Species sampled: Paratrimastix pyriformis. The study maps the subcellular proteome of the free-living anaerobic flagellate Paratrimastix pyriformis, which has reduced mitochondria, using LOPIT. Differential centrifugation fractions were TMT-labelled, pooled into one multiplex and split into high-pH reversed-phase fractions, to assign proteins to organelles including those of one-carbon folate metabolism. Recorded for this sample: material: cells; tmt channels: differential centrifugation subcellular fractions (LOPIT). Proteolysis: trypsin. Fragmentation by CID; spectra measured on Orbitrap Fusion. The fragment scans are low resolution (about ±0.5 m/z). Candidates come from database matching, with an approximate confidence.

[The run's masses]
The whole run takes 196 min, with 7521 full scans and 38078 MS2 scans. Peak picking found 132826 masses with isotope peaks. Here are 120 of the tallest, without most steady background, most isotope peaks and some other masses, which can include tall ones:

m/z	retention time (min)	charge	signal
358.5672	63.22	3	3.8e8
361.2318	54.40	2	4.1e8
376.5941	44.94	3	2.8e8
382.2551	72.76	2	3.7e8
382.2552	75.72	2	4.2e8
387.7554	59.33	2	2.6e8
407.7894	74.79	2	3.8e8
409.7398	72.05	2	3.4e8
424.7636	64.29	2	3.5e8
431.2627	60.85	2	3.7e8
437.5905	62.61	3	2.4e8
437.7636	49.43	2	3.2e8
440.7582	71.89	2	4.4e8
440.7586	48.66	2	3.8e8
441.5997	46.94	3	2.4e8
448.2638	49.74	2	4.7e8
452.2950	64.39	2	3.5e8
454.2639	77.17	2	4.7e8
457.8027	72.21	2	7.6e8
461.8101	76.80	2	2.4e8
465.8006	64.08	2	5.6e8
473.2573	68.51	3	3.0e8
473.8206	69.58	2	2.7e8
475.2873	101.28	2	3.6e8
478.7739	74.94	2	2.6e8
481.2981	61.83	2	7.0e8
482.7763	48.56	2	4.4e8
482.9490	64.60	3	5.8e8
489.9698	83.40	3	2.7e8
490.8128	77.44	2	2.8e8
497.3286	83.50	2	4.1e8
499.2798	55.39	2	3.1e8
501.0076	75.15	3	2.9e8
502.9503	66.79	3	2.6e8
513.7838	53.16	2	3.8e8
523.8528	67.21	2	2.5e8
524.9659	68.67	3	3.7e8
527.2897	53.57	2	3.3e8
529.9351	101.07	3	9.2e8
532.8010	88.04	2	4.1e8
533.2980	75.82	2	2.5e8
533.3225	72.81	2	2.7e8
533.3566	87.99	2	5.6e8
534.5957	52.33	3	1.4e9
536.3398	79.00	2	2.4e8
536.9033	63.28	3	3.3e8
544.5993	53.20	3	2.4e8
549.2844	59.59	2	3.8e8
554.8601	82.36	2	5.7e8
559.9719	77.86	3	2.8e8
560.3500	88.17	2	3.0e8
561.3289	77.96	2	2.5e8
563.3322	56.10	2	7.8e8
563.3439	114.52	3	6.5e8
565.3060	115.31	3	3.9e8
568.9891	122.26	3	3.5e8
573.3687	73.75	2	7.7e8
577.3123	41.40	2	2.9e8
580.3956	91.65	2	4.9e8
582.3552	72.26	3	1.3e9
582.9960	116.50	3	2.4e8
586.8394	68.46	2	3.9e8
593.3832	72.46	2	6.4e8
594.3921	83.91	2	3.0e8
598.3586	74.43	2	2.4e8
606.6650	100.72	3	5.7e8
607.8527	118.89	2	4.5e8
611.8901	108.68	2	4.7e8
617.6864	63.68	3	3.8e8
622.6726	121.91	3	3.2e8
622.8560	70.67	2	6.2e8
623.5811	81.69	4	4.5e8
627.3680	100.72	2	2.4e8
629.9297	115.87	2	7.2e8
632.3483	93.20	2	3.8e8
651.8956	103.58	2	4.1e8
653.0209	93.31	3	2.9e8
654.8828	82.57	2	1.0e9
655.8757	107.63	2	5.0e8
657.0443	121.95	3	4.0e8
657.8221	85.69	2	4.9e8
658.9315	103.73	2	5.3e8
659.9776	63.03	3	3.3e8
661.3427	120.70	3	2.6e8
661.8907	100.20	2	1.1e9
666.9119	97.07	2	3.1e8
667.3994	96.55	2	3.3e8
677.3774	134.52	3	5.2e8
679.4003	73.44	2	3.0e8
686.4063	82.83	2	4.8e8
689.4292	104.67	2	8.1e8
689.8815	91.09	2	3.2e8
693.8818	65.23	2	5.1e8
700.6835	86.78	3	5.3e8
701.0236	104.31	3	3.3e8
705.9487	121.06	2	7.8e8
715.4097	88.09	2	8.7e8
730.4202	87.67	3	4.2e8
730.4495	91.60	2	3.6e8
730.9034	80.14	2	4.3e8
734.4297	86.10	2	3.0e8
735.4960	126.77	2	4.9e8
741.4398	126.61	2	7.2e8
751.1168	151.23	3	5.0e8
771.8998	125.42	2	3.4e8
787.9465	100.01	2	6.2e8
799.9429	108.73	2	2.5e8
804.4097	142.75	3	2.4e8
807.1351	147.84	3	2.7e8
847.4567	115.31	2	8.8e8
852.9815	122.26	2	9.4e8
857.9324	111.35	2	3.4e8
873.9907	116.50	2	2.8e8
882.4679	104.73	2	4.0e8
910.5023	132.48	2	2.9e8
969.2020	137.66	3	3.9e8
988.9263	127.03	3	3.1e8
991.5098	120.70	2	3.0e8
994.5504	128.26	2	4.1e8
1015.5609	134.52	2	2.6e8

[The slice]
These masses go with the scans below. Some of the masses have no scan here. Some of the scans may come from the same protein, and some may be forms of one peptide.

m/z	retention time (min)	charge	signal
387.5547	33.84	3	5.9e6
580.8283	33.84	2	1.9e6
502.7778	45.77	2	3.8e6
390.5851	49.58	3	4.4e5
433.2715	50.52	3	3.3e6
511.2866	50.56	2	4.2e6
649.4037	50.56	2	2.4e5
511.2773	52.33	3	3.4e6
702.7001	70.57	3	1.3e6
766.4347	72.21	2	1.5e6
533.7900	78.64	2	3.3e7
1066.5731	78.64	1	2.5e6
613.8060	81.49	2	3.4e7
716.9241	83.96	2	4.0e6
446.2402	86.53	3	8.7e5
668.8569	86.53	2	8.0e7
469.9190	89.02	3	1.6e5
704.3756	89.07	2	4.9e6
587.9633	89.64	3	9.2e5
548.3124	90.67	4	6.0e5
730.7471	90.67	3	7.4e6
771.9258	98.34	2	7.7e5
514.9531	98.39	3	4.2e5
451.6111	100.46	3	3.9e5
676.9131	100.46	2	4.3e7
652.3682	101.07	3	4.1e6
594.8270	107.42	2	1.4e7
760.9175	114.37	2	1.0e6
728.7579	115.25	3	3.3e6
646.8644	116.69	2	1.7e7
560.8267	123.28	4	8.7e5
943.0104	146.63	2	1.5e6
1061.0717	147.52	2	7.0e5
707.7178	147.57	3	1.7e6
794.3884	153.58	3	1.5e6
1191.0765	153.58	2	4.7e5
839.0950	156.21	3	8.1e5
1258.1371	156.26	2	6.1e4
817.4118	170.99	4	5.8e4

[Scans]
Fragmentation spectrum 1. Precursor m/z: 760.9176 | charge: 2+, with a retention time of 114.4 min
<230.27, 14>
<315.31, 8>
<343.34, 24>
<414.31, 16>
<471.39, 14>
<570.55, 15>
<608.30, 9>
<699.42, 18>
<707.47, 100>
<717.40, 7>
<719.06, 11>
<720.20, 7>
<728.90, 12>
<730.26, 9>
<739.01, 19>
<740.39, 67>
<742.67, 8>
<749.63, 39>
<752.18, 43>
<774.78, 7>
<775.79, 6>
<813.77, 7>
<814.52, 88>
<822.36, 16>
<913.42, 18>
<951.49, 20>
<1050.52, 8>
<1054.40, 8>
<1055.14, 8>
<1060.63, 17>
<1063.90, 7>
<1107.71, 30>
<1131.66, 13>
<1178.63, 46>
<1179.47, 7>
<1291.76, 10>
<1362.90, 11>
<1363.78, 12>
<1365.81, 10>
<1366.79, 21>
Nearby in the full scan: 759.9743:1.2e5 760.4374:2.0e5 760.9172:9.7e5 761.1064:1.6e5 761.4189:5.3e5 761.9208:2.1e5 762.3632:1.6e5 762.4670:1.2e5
What it could be:
  [+229.1629]-LAGVEDVFANTR (confidence 0.99)
From: Small ribosomal subunit protein uS5 (PAPYR_3438, A0ABQ9YN29)
Annotation: 315.31 a1, 343.34 b1, 414.31 b2, 471.39 b3, 570.55 b4, 608.30 y5, 699.42 b5, 707.47 y6, 752.18 precursor-H2O++, 814.52 b6, 822.36 y7, 913.42 b7, 951.49 y8, 1050.52 y9, 1060.63 b8, 1107.71 y10, 1131.66 b9, 1178.63 y11, 1179.47 y11 iso1

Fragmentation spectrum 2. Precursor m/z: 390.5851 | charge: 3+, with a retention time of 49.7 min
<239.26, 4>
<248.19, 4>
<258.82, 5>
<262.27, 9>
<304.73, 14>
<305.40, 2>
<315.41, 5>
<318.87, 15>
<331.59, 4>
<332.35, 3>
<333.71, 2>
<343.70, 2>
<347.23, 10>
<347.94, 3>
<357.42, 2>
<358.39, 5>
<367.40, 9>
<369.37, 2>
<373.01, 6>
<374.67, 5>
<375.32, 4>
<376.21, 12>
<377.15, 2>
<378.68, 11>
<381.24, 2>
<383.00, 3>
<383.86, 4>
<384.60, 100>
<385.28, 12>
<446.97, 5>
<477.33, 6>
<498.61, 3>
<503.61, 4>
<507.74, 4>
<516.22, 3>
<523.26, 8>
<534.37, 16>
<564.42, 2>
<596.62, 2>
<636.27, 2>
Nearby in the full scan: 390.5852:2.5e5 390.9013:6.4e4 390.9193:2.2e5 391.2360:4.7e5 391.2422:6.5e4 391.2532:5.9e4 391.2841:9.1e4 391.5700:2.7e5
What it could be:
  [+229.1629]-HVGLGTK[+229.1629] (confidence 0.95)
From: Small ribosomal subunit protein uS5 (PAPYR_3438, A0ABQ9YN29)
Annotation: 262.27 b3++, 318.87 b4++, 347.23 b5++, 367.40 b1, 376.21 y1, 377.15 y1 iso1, 384.60 precursor-H2O+++, 477.33 y2, 523.26 b3, 534.37 y3, 636.27 b4

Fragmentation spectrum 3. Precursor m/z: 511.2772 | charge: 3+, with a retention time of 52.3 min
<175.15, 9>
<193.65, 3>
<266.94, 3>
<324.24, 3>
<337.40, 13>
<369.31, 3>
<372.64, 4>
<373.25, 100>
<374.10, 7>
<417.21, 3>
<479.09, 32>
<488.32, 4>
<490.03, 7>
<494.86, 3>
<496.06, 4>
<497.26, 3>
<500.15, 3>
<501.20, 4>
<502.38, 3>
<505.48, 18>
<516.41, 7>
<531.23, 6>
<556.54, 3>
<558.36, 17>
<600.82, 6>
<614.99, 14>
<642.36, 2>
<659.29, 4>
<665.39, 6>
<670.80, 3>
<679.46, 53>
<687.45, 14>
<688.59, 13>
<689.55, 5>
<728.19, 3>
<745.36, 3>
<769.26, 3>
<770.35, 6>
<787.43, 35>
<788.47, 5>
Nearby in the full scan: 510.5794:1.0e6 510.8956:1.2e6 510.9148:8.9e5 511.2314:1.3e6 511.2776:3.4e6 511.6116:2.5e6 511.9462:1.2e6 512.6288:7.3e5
What it could be:
  [+229.1629]-RFPDQQNIER (confidence 0.99)
From: Trafficking protein particle complex subunit (PAPYR_1562, A0ABQ8URW5)
Annotation: 175.15 y1, 373.25 b4++, 417.21 y3, 500.15 y8++, 531.23 y4, 558.36 b7++, 614.99 b8++, 659.29 y5, 679.46 b9++, 745.36 b4, 787.43 y6, 788.47 y6 iso1

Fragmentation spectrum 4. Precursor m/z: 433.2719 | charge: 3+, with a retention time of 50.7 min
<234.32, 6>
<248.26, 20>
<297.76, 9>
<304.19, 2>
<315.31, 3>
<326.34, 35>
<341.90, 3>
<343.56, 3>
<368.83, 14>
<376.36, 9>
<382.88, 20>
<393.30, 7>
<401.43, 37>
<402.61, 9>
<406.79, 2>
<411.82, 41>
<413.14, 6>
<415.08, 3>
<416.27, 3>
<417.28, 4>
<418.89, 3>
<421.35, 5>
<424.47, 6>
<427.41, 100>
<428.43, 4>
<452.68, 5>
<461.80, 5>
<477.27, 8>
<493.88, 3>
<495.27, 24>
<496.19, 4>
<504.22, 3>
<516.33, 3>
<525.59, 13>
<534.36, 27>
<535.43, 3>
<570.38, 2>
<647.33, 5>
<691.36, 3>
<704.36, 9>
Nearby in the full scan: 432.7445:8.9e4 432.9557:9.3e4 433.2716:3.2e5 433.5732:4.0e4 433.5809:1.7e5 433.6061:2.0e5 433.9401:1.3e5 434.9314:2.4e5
Relative to scan 2, this peptide measures about 128.06 Da heavier. Shared peaks include scan 2's y1 and y3. Moved by the same mass, divided by the ion's charge: that scan's b1 to 495.27 (b3 here), b3++ to 326.34 (b5++ here), b4++ to 382.88 (b6++ here).
What it could be:
  [+229.1629]-AGHVGLGTK[+229.1629] (confidence 0.99)
From: Small ribosomal subunit protein uS5 (PAPYR_3438, A0ABQ9YN29)
Annotation: 248.26 b3++, 297.76 b4++, 326.34 b5++, 376.36 y1, 382.88 b6++, 427.41 precursor-H2O+++, 495.27 b3, 496.19 b3 iso1, 516.33 y3-H2O, 534.36 y3, 535.43 y3 iso1, 647.33 y4, 704.36 y5

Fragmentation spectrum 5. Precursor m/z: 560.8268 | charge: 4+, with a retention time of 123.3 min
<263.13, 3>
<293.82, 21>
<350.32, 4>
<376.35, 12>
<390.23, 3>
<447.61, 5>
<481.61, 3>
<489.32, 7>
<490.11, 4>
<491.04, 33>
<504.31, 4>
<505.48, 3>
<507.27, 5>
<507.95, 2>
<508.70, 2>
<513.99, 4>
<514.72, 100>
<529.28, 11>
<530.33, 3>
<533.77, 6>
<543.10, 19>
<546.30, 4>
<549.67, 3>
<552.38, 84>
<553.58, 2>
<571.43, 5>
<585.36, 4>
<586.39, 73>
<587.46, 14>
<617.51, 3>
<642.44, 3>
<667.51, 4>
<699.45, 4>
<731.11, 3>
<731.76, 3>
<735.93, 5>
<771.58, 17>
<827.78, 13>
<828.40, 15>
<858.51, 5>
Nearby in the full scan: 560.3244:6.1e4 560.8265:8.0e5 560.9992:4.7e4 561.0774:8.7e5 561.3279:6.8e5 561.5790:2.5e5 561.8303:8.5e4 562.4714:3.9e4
What it could be:
  [+229.1629]-IADLHDIYYHALPIK[+229.1629] (confidence 0.99)
From: Small ribosomal subunit protein uS5 (PAPYR_3438, A0ABQ9YN29)
Annotation: 293.82 y3++, 350.32 y4++, 376.35 y1, 390.23 b5++, 489.32 y2, 491.04 b10+++, 504.31 b7++, 514.72 b11+++, 529.28 b3, 530.33 b3 iso1, 552.38 b12+++, 586.39 y3, 587.46 y3 iso1, 617.51 y8++, 642.44 b4, 667.51 b9++, 699.45 y4, 735.93 b10++, 771.58 b11++, 828.40 b12++

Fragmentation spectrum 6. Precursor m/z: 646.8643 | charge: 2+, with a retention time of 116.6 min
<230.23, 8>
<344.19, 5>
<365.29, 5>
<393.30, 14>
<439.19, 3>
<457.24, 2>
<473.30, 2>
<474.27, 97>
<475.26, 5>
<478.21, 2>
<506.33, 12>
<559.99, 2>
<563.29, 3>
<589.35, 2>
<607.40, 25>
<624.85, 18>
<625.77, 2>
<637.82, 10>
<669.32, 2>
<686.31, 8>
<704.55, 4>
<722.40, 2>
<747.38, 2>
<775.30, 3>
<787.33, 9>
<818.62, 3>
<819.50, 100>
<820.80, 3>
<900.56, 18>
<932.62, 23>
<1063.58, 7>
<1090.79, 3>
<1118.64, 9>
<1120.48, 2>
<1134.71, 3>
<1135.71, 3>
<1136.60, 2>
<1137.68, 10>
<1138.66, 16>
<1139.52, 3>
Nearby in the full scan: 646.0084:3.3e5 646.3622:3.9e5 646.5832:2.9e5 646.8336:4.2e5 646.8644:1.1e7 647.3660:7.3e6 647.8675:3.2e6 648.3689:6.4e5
What it could be:
  [+229.1629]-YLTPDLWR (confidence 0.99)
From: Small ribosomal subunit protein uS5 (PAPYR_3438, A0ABQ9YN29)
Annotation: 344.19 y2-NH3, 365.29 a1, 393.30 b1, 457.24 y3-NH3, 474.27 y3, 475.26 y3 iso1, 506.33 b2, 607.40 b3, 637.82 precursor-H2O++, 686.31 y5, 704.55 b4, 787.33 y6, 819.50 b5, 900.56 y7, 932.62 b6, 1118.64 b7

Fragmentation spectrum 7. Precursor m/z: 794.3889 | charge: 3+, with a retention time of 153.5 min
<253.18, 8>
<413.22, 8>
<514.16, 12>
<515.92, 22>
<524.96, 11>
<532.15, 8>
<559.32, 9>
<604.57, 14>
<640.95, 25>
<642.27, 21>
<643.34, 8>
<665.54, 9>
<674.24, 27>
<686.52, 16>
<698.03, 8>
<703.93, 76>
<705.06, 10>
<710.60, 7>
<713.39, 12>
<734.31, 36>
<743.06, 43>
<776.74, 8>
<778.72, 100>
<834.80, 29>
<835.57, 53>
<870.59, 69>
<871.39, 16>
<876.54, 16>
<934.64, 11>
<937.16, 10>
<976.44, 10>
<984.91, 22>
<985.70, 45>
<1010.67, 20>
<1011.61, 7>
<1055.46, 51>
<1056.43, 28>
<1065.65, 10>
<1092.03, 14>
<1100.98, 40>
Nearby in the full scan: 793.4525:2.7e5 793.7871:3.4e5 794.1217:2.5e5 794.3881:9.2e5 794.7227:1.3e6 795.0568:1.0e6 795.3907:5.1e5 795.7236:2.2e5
What it could be:
  [+229.1629]-TQGNFVTAC[+57.0215]YLALAQTC[+57.0215]AY (confidence 0.90)
From: Small ribosomal subunit protein uS5 (PAPYR_3438, A0ABQ9YN29)
Annotation: 253.18 y2, 413.22 y3, 514.16 y4, 524.96 b8++, 642.27 y5, 643.34 y5 iso1, 686.52 b10++, 713.39 y6, 743.06 b11++, 778.72 b12++, 834.80 b13++, 870.59 b14++, 876.54 b6, 934.64 b15++, 984.91 b16++, 1010.67 y9, 1011.61 y9 iso1, 1100.98 b18++

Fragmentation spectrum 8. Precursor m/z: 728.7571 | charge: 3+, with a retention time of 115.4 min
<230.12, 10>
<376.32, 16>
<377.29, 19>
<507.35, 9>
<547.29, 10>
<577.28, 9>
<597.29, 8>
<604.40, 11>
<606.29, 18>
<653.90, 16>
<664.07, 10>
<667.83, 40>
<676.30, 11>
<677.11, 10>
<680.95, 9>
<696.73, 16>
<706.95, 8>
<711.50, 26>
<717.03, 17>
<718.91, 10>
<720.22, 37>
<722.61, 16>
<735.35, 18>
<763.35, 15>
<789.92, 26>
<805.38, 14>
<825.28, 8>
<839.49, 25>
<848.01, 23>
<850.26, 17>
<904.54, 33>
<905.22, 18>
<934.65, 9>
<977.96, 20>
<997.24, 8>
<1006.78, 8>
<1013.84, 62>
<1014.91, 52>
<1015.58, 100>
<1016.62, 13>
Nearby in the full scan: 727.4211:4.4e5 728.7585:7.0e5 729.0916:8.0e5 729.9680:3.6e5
What it could be:
  [+229.1629]-FLSGETLK[+229.1629]DEVMK[+229.1629] (confidence 0.99)
From: Small ribosomal subunit protein uS5 (PAPYR_3438, A0ABQ9YN29)
Annotation: 376.32 y1, 377.29 b1, 507.35 y2, 577.28 b3, 597.29 y12-H2O+++, 604.40 y6++, 606.29 y3, 667.83 b8++, 711.50 y8++, 735.35 y4, 763.35 b5, 789.92 b10++, 848.01 y11++, 850.26 y5, 904.54 y12++, 905.22 b12++

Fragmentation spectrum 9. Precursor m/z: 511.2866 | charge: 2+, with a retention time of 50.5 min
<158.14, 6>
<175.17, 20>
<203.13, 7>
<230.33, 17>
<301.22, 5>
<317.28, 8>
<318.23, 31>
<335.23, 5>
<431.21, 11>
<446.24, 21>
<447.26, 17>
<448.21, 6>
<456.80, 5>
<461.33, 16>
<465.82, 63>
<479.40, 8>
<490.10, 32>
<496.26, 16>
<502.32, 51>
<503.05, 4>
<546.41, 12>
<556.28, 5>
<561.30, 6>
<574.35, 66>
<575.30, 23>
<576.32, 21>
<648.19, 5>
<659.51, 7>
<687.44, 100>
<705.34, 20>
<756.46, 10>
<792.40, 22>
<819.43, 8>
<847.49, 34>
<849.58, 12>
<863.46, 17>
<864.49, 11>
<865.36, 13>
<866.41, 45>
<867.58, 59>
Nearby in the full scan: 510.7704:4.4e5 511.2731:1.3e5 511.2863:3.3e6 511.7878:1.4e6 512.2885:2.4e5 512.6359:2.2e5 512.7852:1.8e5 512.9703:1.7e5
What it could be:
  [+229.1629]-SGSIIC[+57.0215]R (confidence 0.99)
From: Small ribosomal subunit protein uS5 (PAPYR_3438, A0ABQ9YN29)
Annotation: 158.14 y1-NH3, 175.17 y1, 317.28 b1, 335.23 y2, 431.21 y3-NH3, 448.21 y3, 461.33 b3, 502.32 precursor-H2O++, 546.41 a4, 556.28 b4-H2O, 561.30 y4, 574.35 b4, 575.30 b4 iso1, 659.51 a5, 687.44 b5, 705.34 y6, 819.43 a6, 847.49 b6

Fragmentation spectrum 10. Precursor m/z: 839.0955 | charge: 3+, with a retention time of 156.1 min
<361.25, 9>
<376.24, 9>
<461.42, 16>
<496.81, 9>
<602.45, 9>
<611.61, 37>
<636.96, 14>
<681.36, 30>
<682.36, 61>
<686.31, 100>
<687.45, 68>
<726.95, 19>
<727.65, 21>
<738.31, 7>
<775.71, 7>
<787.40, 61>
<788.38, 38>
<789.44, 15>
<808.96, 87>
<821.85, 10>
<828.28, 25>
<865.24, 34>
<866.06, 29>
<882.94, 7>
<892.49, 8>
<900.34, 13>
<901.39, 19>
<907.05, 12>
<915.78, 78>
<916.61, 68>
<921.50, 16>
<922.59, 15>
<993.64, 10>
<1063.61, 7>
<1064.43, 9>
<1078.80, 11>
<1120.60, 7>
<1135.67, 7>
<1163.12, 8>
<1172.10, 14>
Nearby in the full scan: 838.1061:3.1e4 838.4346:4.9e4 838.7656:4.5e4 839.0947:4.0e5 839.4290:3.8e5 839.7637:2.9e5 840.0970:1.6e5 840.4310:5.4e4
Relative to scan 6, this peptide measures about 1222.55 Da heavier. Shared peaks include that scan's y5, y6 and y7.
What it could be:
  [+229.1629]-AC[+57.0215]YLALAQTC[+57.0215]AYLTPDLWR (confidence 0.90)
From: Small ribosomal subunit protein uS5 (PAPYR_3438, A0ABQ9YN29)
Annotation: 361.25 y2, 461.42 b6++ or b2, 496.81 b7++, 602.45 b9-H2O++, 611.61 b9++, 682.36 b10-H2O++, 686.31 y5, 726.95 b11++, 787.40 y6, 788.38 y6 iso1, 865.24 b13++, 900.34 y7, 915.78 b14++, 921.50 b6, 1063.61 y8, 1120.60 b8

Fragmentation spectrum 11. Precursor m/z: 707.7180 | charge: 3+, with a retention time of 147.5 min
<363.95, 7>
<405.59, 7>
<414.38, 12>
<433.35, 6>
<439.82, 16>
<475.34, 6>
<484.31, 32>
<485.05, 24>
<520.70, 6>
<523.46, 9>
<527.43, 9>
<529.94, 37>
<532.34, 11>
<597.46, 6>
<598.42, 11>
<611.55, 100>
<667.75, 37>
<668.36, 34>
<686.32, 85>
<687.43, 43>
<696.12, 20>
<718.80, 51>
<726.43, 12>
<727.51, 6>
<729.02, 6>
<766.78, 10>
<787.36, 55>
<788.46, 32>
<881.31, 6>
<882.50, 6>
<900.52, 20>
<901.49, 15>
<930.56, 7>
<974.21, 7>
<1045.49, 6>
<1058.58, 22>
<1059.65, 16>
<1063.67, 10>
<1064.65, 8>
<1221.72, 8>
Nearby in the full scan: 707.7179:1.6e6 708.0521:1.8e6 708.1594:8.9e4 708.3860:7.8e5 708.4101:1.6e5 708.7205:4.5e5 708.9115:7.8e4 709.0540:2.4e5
Against scan 10, the neutral mass is about 394.13 Da lighter. Shared peaks include that scan's y5, y6, y7 and y8. Shifted by that mass, divided by the ion's charge: that scan's b6 to 527.43 (b3 here), b8 to 726.43 (b5 here), b11++ to 529.94 (b8++ here), b13++ to 667.75 (b10++ here), b14++ to 718.80 (b11++ here).
What it could be:
  [+229.1629]-LALAQTC[+57.0215]AYLTPDLWR (confidence 0.99)
From: Small ribosomal subunit protein uS5 (PAPYR_3438, A0ABQ9YN29)
Annotation: 414.38 b2, 523.46 y8-H2O++, 527.43 b3, 529.94 b8++, 532.34 y8++, 598.42 b4, 611.55 b9++, 667.75 b10++, 686.32 y5, 687.43 y5 iso1, 718.80 b11++, 726.43 b5, 727.51 b5 iso1, 766.78 b12++, 787.36 y6, 788.46 y6 iso1, 882.50 y7-H2O, 900.52 y7, 974.21 b15++, 1045.49 y8-H2O, 1058.58 b8, 1059.65 b8 iso1, 1063.67 y8, 1064.65 y8 iso1, 1221.72 b9

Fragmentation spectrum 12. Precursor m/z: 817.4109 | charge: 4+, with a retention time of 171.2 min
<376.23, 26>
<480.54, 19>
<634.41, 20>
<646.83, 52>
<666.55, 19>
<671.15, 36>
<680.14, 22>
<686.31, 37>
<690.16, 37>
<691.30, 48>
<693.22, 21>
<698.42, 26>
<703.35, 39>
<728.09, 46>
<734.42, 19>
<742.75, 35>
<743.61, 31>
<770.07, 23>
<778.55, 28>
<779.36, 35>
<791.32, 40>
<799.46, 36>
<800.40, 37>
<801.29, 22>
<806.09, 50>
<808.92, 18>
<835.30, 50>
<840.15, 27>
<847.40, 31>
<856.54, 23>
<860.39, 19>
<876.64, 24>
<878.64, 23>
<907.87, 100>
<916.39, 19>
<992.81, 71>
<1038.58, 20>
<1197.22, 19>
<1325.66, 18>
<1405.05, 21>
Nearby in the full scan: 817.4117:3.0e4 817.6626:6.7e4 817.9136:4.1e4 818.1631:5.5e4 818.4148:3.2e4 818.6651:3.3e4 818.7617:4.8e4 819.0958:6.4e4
What it could be: none found

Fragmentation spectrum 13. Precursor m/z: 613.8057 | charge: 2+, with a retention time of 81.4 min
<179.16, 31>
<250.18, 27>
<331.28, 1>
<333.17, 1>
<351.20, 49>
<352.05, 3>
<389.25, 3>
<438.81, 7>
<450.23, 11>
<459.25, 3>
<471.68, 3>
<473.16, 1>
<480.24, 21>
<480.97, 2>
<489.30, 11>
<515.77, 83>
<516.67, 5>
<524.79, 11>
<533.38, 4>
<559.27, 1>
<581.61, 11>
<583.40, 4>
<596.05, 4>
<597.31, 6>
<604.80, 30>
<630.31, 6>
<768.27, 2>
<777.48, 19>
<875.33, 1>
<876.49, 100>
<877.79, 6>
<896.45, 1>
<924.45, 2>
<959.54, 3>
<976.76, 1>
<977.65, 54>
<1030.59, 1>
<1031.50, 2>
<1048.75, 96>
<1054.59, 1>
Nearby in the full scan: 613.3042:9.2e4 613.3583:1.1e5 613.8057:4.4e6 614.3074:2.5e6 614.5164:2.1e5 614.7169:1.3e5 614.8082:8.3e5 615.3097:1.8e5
What it could be:
  [+229.1629]-TQGNFVTAC[+57.0215] (confidence 0.99)
From: Small ribosomal subunit protein uS5 (PAPYR_3438, A0ABQ9YN29)
Annotation: 179.16 y1, 250.18 y2, 331.28 b1, 333.17 y3-H2O, 351.20 y3, 352.05 y3 iso1, 450.23 y4, 459.25 b2, 597.31 y5, 604.80 precursor-H2O++, 630.31 b4, 768.27 y7, 777.48 b5, 876.49 b6, 959.54 b7-H2O, 977.65 b7, 1030.59 b8-H2O, 1031.50 b8-NH3, 1048.75 b8

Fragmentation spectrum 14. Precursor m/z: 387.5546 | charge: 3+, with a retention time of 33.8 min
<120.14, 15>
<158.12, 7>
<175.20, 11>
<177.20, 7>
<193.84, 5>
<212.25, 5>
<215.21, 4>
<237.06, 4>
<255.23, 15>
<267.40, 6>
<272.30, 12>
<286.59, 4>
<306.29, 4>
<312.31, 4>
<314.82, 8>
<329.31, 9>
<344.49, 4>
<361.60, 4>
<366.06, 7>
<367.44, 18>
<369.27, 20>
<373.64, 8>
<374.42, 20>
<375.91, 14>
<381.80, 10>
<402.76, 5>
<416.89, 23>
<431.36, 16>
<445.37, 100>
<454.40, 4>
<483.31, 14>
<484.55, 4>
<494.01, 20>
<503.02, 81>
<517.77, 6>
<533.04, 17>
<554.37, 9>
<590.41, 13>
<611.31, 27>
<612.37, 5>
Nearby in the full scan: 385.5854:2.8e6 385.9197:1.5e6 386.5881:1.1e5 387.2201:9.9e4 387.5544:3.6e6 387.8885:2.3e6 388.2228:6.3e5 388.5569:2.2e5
What it could be:
  [+229.1629]-RGGAGFGGPR (confidence 0.99)
From: Small ribosomal subunit protein uS5 (PAPYR_3438, A0ABQ9YN29)
Annotation: 120.14 imm. F, 175.20 y1, 255.23 y2-NH3, 267.40 y5++, 272.30 y2, 312.31 y3-NH3, 314.82 b5++, 329.31 y3, 369.27 y4-NH3, 381.80 precursor-H2O+++, 416.89 b7++, 445.37 b8++, 483.31 b3-NH3, 494.01 b9++, 554.37 b4-NH3, 590.41 y6

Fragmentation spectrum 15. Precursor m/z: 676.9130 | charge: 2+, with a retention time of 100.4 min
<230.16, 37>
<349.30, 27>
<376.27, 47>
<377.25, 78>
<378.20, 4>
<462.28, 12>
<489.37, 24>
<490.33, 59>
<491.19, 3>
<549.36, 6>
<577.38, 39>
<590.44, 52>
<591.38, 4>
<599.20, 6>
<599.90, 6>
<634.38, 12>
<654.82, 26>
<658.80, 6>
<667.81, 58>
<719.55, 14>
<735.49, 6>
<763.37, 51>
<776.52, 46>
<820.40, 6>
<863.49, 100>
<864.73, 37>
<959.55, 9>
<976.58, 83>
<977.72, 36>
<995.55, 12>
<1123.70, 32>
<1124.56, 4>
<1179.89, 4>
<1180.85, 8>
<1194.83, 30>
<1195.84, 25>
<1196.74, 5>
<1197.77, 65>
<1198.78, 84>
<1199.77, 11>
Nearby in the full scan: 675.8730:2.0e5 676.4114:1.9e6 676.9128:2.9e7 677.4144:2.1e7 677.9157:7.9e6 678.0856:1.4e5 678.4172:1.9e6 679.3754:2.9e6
Relative to scan 8, the neutral mass is about 831.44 Da lighter. Shared peaks include that scan's b1, b3, b5 and y1.
What it could be:
  [+229.1629]-FLSGETLK[+229.1629] (confidence 0.99)
From: Small ribosomal subunit protein uS5 (PAPYR_3438, A0ABQ9YN29)
Annotation: 349.30 a1, 376.27 y1, 377.25 b1, 378.20 b1 iso1, 462.28 a2, 489.37 y2, 490.33 b2, 491.19 b2 iso1, 549.36 a3, 577.38 b3, 590.44 y3, 591.38 y3 iso1, 634.38 b4, 667.81 precursor-H2O++, 719.55 y4, 735.49 a5, 763.37 b5, 776.52 y5, 863.49 y6, 959.55 b7-H2O or y7-NH3, 976.58 y7, 977.72 y7 iso1

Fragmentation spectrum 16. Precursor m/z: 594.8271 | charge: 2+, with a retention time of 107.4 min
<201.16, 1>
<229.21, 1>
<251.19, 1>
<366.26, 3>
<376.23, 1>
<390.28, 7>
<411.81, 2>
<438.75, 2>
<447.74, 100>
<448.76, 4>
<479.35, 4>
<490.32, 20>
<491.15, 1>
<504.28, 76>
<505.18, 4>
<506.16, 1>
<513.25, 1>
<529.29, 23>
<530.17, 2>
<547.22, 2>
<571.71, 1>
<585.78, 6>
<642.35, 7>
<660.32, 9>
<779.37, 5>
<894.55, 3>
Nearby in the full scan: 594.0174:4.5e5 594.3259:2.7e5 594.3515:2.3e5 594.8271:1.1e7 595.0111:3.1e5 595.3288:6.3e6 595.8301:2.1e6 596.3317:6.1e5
Against scan 5, the neutral mass is about 1051.64 Da lighter. Shared peaks include that scan's b3, b5++ and b7++.
What it could be:
  [+229.1629]-IADLHDIY (confidence 0.99)
From: Small ribosomal subunit protein uS5 (PAPYR_3438, A0ABQ9YN29)
Annotation: 390.28 b5++, 447.74 b6++, 504.28 b7++, 529.29 b3, 530.17 b3 iso1, 585.78 precursor-H2O++, 660.32 y5, 779.37 b5, 894.55 b6

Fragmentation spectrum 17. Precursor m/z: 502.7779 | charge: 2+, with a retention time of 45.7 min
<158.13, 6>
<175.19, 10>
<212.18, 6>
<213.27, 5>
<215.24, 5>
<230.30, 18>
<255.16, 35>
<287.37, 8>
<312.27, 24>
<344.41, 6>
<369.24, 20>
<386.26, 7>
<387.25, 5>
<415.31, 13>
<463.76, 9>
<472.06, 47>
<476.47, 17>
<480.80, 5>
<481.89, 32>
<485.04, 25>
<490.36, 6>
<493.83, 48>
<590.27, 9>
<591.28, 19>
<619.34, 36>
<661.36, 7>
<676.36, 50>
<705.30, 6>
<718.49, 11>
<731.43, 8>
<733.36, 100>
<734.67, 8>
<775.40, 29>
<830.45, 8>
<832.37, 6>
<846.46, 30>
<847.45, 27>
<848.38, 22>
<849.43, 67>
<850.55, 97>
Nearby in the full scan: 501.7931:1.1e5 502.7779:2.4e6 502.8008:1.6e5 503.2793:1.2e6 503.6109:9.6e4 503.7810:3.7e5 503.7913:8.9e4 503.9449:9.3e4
What it could be:
  [+229.1629]-GGAGFGGPR (confidence 0.99)
From: Small ribosomal subunit protein uS5 (PAPYR_3438, A0ABQ9YN29)
Annotation: 158.13 y1-NH3, 175.19 y1, 255.16 y2-NH3, 287.37 b1 or y6-NH3++, 312.27 y3-NH3, 344.41 b2, 369.24 y4-NH3, 386.26 y4, 415.31 b3, 493.83 precursor-H2O++, 590.27 y6, 619.34 b5, 661.36 y7, 676.36 b6, 705.30 a7, 718.49 y8, 733.36 b7, 830.45 b8

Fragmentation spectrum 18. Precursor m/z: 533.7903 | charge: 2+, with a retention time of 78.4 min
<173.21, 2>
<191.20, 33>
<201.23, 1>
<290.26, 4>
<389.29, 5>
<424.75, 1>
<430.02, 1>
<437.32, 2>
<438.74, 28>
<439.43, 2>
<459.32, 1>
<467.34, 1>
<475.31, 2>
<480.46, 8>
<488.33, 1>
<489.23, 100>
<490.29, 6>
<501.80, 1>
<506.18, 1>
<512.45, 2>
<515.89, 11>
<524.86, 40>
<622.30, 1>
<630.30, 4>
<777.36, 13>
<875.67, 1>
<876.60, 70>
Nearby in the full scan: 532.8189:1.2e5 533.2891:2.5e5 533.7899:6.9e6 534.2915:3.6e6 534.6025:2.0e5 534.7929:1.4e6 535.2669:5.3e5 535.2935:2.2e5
Against scan 13, the neutral mass is about 160.03 Da lighter. Shared peaks include that scan's b4, b5 and b6. Moved by the same mass: scan 13's y3 to 191.20 (y2 here), y4 to 290.26 (y3 here), y5 to 437.32 (y4 here).
What it could be:
  [+229.1629]-TQGNFVTA (confidence 0.99)
From: Small ribosomal subunit protein uS5 (PAPYR_3438, A0ABQ9YN29)
Annotation: 191.20 y2, 290.26 y3, 437.32 y4, 524.86 precursor-H2O++, 630.30 b4, 777.36 b5, 876.60 b6

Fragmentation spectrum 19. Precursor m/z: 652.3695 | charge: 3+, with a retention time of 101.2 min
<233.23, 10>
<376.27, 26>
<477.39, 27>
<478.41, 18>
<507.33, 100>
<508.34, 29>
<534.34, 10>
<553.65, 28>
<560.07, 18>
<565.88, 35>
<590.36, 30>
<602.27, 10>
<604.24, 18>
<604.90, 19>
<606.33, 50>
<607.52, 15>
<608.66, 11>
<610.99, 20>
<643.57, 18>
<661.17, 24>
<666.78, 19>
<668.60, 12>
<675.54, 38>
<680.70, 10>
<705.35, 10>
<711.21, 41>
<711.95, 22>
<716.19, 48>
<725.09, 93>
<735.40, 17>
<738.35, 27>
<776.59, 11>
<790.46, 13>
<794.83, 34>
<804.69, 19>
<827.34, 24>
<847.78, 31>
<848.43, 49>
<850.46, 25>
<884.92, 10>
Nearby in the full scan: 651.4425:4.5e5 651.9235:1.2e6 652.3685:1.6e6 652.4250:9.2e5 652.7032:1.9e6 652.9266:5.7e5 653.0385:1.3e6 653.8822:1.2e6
Relative to scan 8, the neutral mass is about 229.16 Da lighter. The peaks in common include scan 8's y1, y2, y3, y4, y5, y6++, y8++ and y11++. Moved by the same mass, divided by the ion's charge: scan 8's b5 to 534.34, b8++ to 553.65, b10++ to 675.54, b12++ to 790.46.
What it could be:
  FLSGETLK[+229.1629]DEVMK[+229.1629] (confidence 0.99)
From: Small ribosomal subunit protein uS5 (PAPYR_3438, A0ABQ9YN29)
Annotation: 233.23 a2, 376.27 y1, 507.33 y2, 508.34 y2 iso1, 534.34 b5, 553.65 b8++, 565.88 y11+++, 604.24 y6++, 606.33 y3, 607.52 y3 iso1, 610.99 b9++, 661.17 y7++, 675.54 b10++, 711.21 y8++, 725.09 b11++, 735.40 y4, 790.46 b12++, 804.69 y10++, 848.43 y11++, 850.46 y5

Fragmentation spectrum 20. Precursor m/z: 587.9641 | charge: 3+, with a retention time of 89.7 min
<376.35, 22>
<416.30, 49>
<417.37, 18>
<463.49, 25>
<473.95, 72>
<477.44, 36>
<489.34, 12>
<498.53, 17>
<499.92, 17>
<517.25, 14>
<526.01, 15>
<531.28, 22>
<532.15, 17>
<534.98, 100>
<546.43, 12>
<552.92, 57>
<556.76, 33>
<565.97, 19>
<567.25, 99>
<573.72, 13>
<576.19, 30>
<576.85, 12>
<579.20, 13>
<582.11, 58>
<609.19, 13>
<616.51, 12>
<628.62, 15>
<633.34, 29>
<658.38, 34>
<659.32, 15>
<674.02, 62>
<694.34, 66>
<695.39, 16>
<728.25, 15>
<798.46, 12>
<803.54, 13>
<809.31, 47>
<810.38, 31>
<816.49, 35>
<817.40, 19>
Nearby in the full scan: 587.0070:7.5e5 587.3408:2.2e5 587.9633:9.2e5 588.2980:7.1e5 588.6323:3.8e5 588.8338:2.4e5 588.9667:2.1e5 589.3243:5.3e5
What it could be:
  [+229.1629]-WIEGTHDYDALGR (confidence 0.99)
From: D-alanine--D-alanine ligase (PAPYR_2250, A0ABQ8US99)
Annotation: 416.30 y4 or b1, 473.95 y8++, 477.44 b6++, 531.28 y5, 534.98 b7++, 552.92 y10++, 582.11 precursor-H2O+++, 616.51 b8++, 658.38 b3, 659.32 b3 iso1, 674.02 y12++ or b9++, 694.34 y6, 695.39 y6 iso1, 798.46 b5-H2O, 809.31 y7, 810.38 y7 iso1, 816.49 b5, 817.40 b5 iso1

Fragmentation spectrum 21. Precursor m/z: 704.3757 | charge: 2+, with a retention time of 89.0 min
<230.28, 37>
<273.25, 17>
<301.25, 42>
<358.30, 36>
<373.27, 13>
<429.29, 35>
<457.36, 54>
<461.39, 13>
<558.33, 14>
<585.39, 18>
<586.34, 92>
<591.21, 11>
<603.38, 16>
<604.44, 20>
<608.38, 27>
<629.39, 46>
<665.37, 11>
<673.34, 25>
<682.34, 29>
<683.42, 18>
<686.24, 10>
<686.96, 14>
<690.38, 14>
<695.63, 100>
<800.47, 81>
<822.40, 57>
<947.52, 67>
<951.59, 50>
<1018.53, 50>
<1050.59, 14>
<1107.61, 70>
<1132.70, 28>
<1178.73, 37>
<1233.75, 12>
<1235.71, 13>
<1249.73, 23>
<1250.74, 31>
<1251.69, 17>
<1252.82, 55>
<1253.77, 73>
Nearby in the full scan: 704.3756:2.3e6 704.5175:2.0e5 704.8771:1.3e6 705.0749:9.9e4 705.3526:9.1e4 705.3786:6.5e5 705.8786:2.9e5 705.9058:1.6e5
Compared with scan 1, this peptide measures about 113.08 Da lighter. Recurring here: that scan's y5, y7, y8, y9 and y10. Moved by the same mass: scan 1's b2 to 301.25 (b1 here), b3 to 358.30 (b2 here), b4 to 457.36 (b3 here), b5 to 586.34 (b4 here), b7 to 800.47 (b6 here).
What it could be:
  [+229.1629]-AGVEDVFANTR (confidence 0.99)
From: Small ribosomal subunit protein uS5 (PAPYR_3438, A0ABQ9YN29)
Annotation: 273.25 a1, 301.25 b1, 358.30 b2, 373.27 y3-NH3, 429.29 a3, 457.36 b3, 461.39 y4, 558.33 a4, 586.34 b4, 608.38 y5, 690.38 y6-NH3, 695.63 precursor-H2O++, 800.47 b6, 822.40 y7, 947.52 b7, 951.59 y8, 1018.53 b8, 1050.59 y9, 1107.61 y10, 1132.70 b9, 1233.75 b10

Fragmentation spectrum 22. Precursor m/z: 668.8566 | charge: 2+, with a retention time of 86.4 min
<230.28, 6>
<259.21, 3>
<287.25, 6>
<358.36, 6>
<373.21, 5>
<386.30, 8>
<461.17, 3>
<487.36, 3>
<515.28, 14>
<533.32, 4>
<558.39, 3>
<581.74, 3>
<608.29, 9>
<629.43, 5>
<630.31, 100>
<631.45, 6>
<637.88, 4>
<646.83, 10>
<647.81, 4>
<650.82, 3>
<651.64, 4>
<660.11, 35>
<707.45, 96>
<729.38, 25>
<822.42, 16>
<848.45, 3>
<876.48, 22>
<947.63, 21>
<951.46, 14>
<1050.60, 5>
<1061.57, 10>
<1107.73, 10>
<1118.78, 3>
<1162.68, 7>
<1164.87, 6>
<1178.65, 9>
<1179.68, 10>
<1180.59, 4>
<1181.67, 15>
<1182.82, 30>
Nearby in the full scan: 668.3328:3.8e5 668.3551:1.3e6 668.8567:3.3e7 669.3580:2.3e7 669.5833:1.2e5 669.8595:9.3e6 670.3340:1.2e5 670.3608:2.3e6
Against scan 21, the neutral mass is about 71.04 Da lighter. Shared peaks include that scan's y4, y5, y7, y8 and y9. Moved by the same mass: that scan's b2 to 287.25 (b1 here), b3 to 386.30 (b2 here), b4 to 515.28 (b3 here), b6 to 729.38 (b5 here), b7 to 876.48 (b6 here).
What it could be:
  [+229.1629]-GVEDVFANTR (confidence 0.99)
From: Small ribosomal subunit protein uS5 (PAPYR_3438, A0ABQ9YN29)
Annotation: 287.25 b1, 358.36 a2, 373.21 y3-NH3, 386.30 b2, 461.17 y4, 487.36 a3, 515.28 b3, 608.29 y5, 630.31 b4, 631.45 b4 iso1, 660.11 precursor-H2O++, 707.45 y6, 729.38 b5, 822.42 y7, 848.45 a6, 876.48 b6, 947.63 b7, 951.46 y8, 1050.60 y9, 1061.57 b8, 1162.68 b9

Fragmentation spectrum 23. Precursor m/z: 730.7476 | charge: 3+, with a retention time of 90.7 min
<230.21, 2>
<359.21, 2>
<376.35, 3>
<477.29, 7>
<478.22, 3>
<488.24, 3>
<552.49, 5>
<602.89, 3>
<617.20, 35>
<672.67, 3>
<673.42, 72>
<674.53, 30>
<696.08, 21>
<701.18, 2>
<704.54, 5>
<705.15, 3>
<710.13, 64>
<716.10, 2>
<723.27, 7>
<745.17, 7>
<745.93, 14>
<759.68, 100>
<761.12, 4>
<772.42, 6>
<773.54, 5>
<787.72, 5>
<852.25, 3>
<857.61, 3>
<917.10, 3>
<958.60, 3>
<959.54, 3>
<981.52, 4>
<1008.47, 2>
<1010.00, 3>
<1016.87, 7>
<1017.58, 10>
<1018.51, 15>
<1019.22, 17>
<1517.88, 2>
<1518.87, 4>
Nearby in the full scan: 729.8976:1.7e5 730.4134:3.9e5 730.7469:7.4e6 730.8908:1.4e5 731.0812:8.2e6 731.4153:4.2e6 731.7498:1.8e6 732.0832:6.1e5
What it could be:
  [+229.1629]-Q[+0.9840]EEEK[+229.1629]EWVPVTK[+229.1629] (confidence 0.95)
From: Small ribosomal subunit protein uS5 (PAPYR_3438, A0ABQ9YN29)
Annotation: 376.35 y1, 477.29 y2, 478.22 y2 iso1, 488.24 b2, 552.49 b5++, 617.20 b3, 673.42 y4, 674.53 y4 iso1, 710.13 b7++, 759.68 b8++, 772.42 y5, 787.72 y9++, 857.61 b10++, 958.60 y6, 1517.88 b8

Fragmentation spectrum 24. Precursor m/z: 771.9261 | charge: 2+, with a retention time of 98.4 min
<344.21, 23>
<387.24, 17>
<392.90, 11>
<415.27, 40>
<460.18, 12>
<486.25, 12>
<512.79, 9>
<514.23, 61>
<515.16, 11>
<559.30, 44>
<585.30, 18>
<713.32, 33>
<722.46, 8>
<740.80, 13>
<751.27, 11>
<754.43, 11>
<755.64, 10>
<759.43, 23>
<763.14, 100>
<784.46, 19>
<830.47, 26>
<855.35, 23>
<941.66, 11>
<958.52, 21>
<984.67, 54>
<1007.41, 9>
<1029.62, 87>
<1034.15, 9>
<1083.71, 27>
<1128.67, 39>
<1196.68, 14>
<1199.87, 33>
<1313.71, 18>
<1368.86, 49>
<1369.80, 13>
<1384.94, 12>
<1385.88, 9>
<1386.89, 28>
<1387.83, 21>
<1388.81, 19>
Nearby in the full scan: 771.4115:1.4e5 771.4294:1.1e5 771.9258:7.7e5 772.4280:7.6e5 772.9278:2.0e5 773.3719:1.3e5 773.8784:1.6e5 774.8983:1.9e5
What it could be:
  [+229.1629]-NAVAQAAEVLGDR (confidence 0.99)
From: D-alanine--D-alanine ligase (PAPYR_2250, A0ABQ8US99)
Annotation: 344.21 b1, 387.24 a2, 415.27 b2, 460.18 y4, 486.25 a3, 514.23 b3, 515.16 b3 iso1, 559.30 y5, 585.30 b4, 713.32 b5, 759.43 y7, 763.14 precursor-H2O++, 784.46 b6, 830.47 y8, 855.35 b7, 958.52 y9, 984.67 b8, 1029.62 y10, 1083.71 b9, 1128.67 y11, 1196.68 b10, 1199.87 y12, 1368.86 b12, 1369.80 b12 iso1

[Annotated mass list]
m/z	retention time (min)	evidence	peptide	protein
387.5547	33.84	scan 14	[+229.1629]-RGGAGFGGPR	Small ribosomal subunit protein uS5 (A0ABQ9YN29)
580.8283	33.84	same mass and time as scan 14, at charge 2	[+229.1629]-RGGAGFGGPR	Small ribosomal subunit protein uS5 (A0ABQ9YN29)
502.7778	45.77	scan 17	[+229.1629]-GGAGFGGPR	Small ribosomal subunit protein uS5 (A0ABQ9YN29)
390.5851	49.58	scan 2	[+229.1629]-HVGLGTK[+229.1629]	Small ribosomal subunit protein uS5 (A0ABQ9YN29)
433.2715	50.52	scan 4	[+229.1629]-AGHVGLGTK[+229.1629]	Small ribosomal subunit protein uS5 (A0ABQ9YN29)
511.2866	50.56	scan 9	[+229.1629]-SGSIIC[+57.0215]R	Small ribosomal subunit protein uS5 (A0ABQ9YN29)
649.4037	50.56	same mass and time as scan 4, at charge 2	[+229.1629]-AGHVGLGTK[+229.1629]	Small ribosomal subunit protein uS5 (A0ABQ9YN29)
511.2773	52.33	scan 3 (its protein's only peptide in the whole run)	[+229.1629]-RFPDQQNIER	Trafficking protein particle complex subunit (A0ABQ8URW5) (rests on one peptide)
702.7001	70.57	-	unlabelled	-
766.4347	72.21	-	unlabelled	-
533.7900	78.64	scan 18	[+229.1629]-TQGNFVTA	Small ribosomal subunit protein uS5 (A0ABQ9YN29)
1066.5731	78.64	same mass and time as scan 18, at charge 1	[+229.1629]-TQGNFVTA	Small ribosomal subunit protein uS5 (A0ABQ9YN29)
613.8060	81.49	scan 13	[+229.1629]-TQGNFVTAC[+57.0215]	Small ribosomal subunit protein uS5 (A0ABQ9YN29)
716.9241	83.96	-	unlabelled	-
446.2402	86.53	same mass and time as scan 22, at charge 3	[+229.1629]-GVEDVFANTR	Small ribosomal subunit protein uS5 (A0ABQ9YN29)
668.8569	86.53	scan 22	[+229.1629]-GVEDVFANTR	Small ribosomal subunit protein uS5 (A0ABQ9YN29)
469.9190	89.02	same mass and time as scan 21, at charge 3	[+229.1629]-AGVEDVFANTR	Small ribosomal subunit protein uS5 (A0ABQ9YN29)
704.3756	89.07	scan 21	[+229.1629]-AGVEDVFANTR	Small ribosomal subunit protein uS5 (A0ABQ9YN29)
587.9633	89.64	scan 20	[+229.1629]-WIEGTHDYDALGR	D-alanine--D-alanine ligase (A0ABQ8US99)
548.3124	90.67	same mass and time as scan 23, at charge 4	[+229.1629]-Q[+0.9840]EEEK[+229.1629]EWVPVTK[+229.1629]	Small ribosomal subunit protein uS5 (A0ABQ9YN29)
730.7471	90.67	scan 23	[+229.1629]-Q[+0.9840]EEEK[+229.1629]EWVPVTK[+229.1629]	Small ribosomal subunit protein uS5 (A0ABQ9YN29)
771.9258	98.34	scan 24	[+229.1629]-NAVAQAAEVLGDR	D-alanine--D-alanine ligase (A0ABQ8US99)
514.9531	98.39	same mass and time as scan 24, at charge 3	[+229.1629]-NAVAQAAEVLGDR	D-alanine--D-alanine ligase (A0ABQ8US99)
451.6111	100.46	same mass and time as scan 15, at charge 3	[+229.1629]-FLSGETLK[+229.1629]	Small ribosomal subunit protein uS5 (A0ABQ9YN29)
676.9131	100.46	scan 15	[+229.1629]-FLSGETLK[+229.1629]	Small ribosomal subunit protein uS5 (A0ABQ9YN29)
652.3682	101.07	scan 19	FLSGETLK[+229.1629]DEVMK[+229.1629]	Small ribosomal subunit protein uS5 (A0ABQ9YN29)
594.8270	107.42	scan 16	[+229.1629]-IADLHDIY	Small ribosomal subunit protein uS5 (A0ABQ9YN29)
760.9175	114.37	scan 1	[+229.1629]-LAGVEDVFANTR	Small ribosomal subunit protein uS5 (A0ABQ9YN29)
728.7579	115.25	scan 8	[+229.1629]-FLSGETLK[+229.1629]DEVMK[+229.1629]	Small ribosomal subunit protein uS5 (A0ABQ9YN29)
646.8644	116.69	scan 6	[+229.1629]-YLTPDLWR	Small ribosomal subunit protein uS5 (A0ABQ9YN29)
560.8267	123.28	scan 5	[+229.1629]-IADLHDIYYHALPIK[+229.1629]	Small ribosomal subunit protein uS5 (A0ABQ9YN29)
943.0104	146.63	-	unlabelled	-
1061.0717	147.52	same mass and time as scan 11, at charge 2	[+229.1629]-LALAQTC[+57.0215]AYLTPDLWR	Small ribosomal subunit protein uS5 (A0ABQ9YN29)
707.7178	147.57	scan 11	[+229.1629]-LALAQTC[+57.0215]AYLTPDLWR	Small ribosomal subunit protein uS5 (A0ABQ9YN29)
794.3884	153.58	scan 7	[+229.1629]-TQGNFVTAC[+57.0215]YLALAQTC[+57.0215]AY	Small ribosomal subunit protein uS5 (A0ABQ9YN29)
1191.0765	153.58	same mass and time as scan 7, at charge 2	[+229.1629]-TQGNFVTAC[+57.0215]YLALAQTC[+57.0215]AY	Small ribosomal subunit protein uS5 (A0ABQ9YN29)
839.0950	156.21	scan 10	[+229.1629]-AC[+57.0215]YLALAQTC[+57.0215]AYLTPDLWR	Small ribosomal subunit protein uS5 (A0ABQ9YN29)
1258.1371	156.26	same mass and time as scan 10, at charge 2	[+229.1629]-AC[+57.0215]YLALAQTC[+57.0215]AYLTPDLWR	Small ribosomal subunit protein uS5 (A0ABQ9YN29)
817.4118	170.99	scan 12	unlabelled	-

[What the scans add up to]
- Scans 1, 2, 4, 5, 6, 7, 8, 9, 10, 11, 13, 14, 15, 16, 17, 18, 19, 21, 22 and 23: 19 peptides of Small ribosomal subunit protein uS5 (PAPYR_3438, A0ABQ9YN29). These scans cover residues 11-20, 44-55, 65-79, 87-99, 125-133, 179-185, 207-218 and 223-248 of its 270 residues.
- Scans 20 and 24: 2 peptides of D-alanine--D-alanine ligase (PAPYR_2250, A0ABQ8US99). These scans cover residues 293-305 and 404-416 of its 429 residues.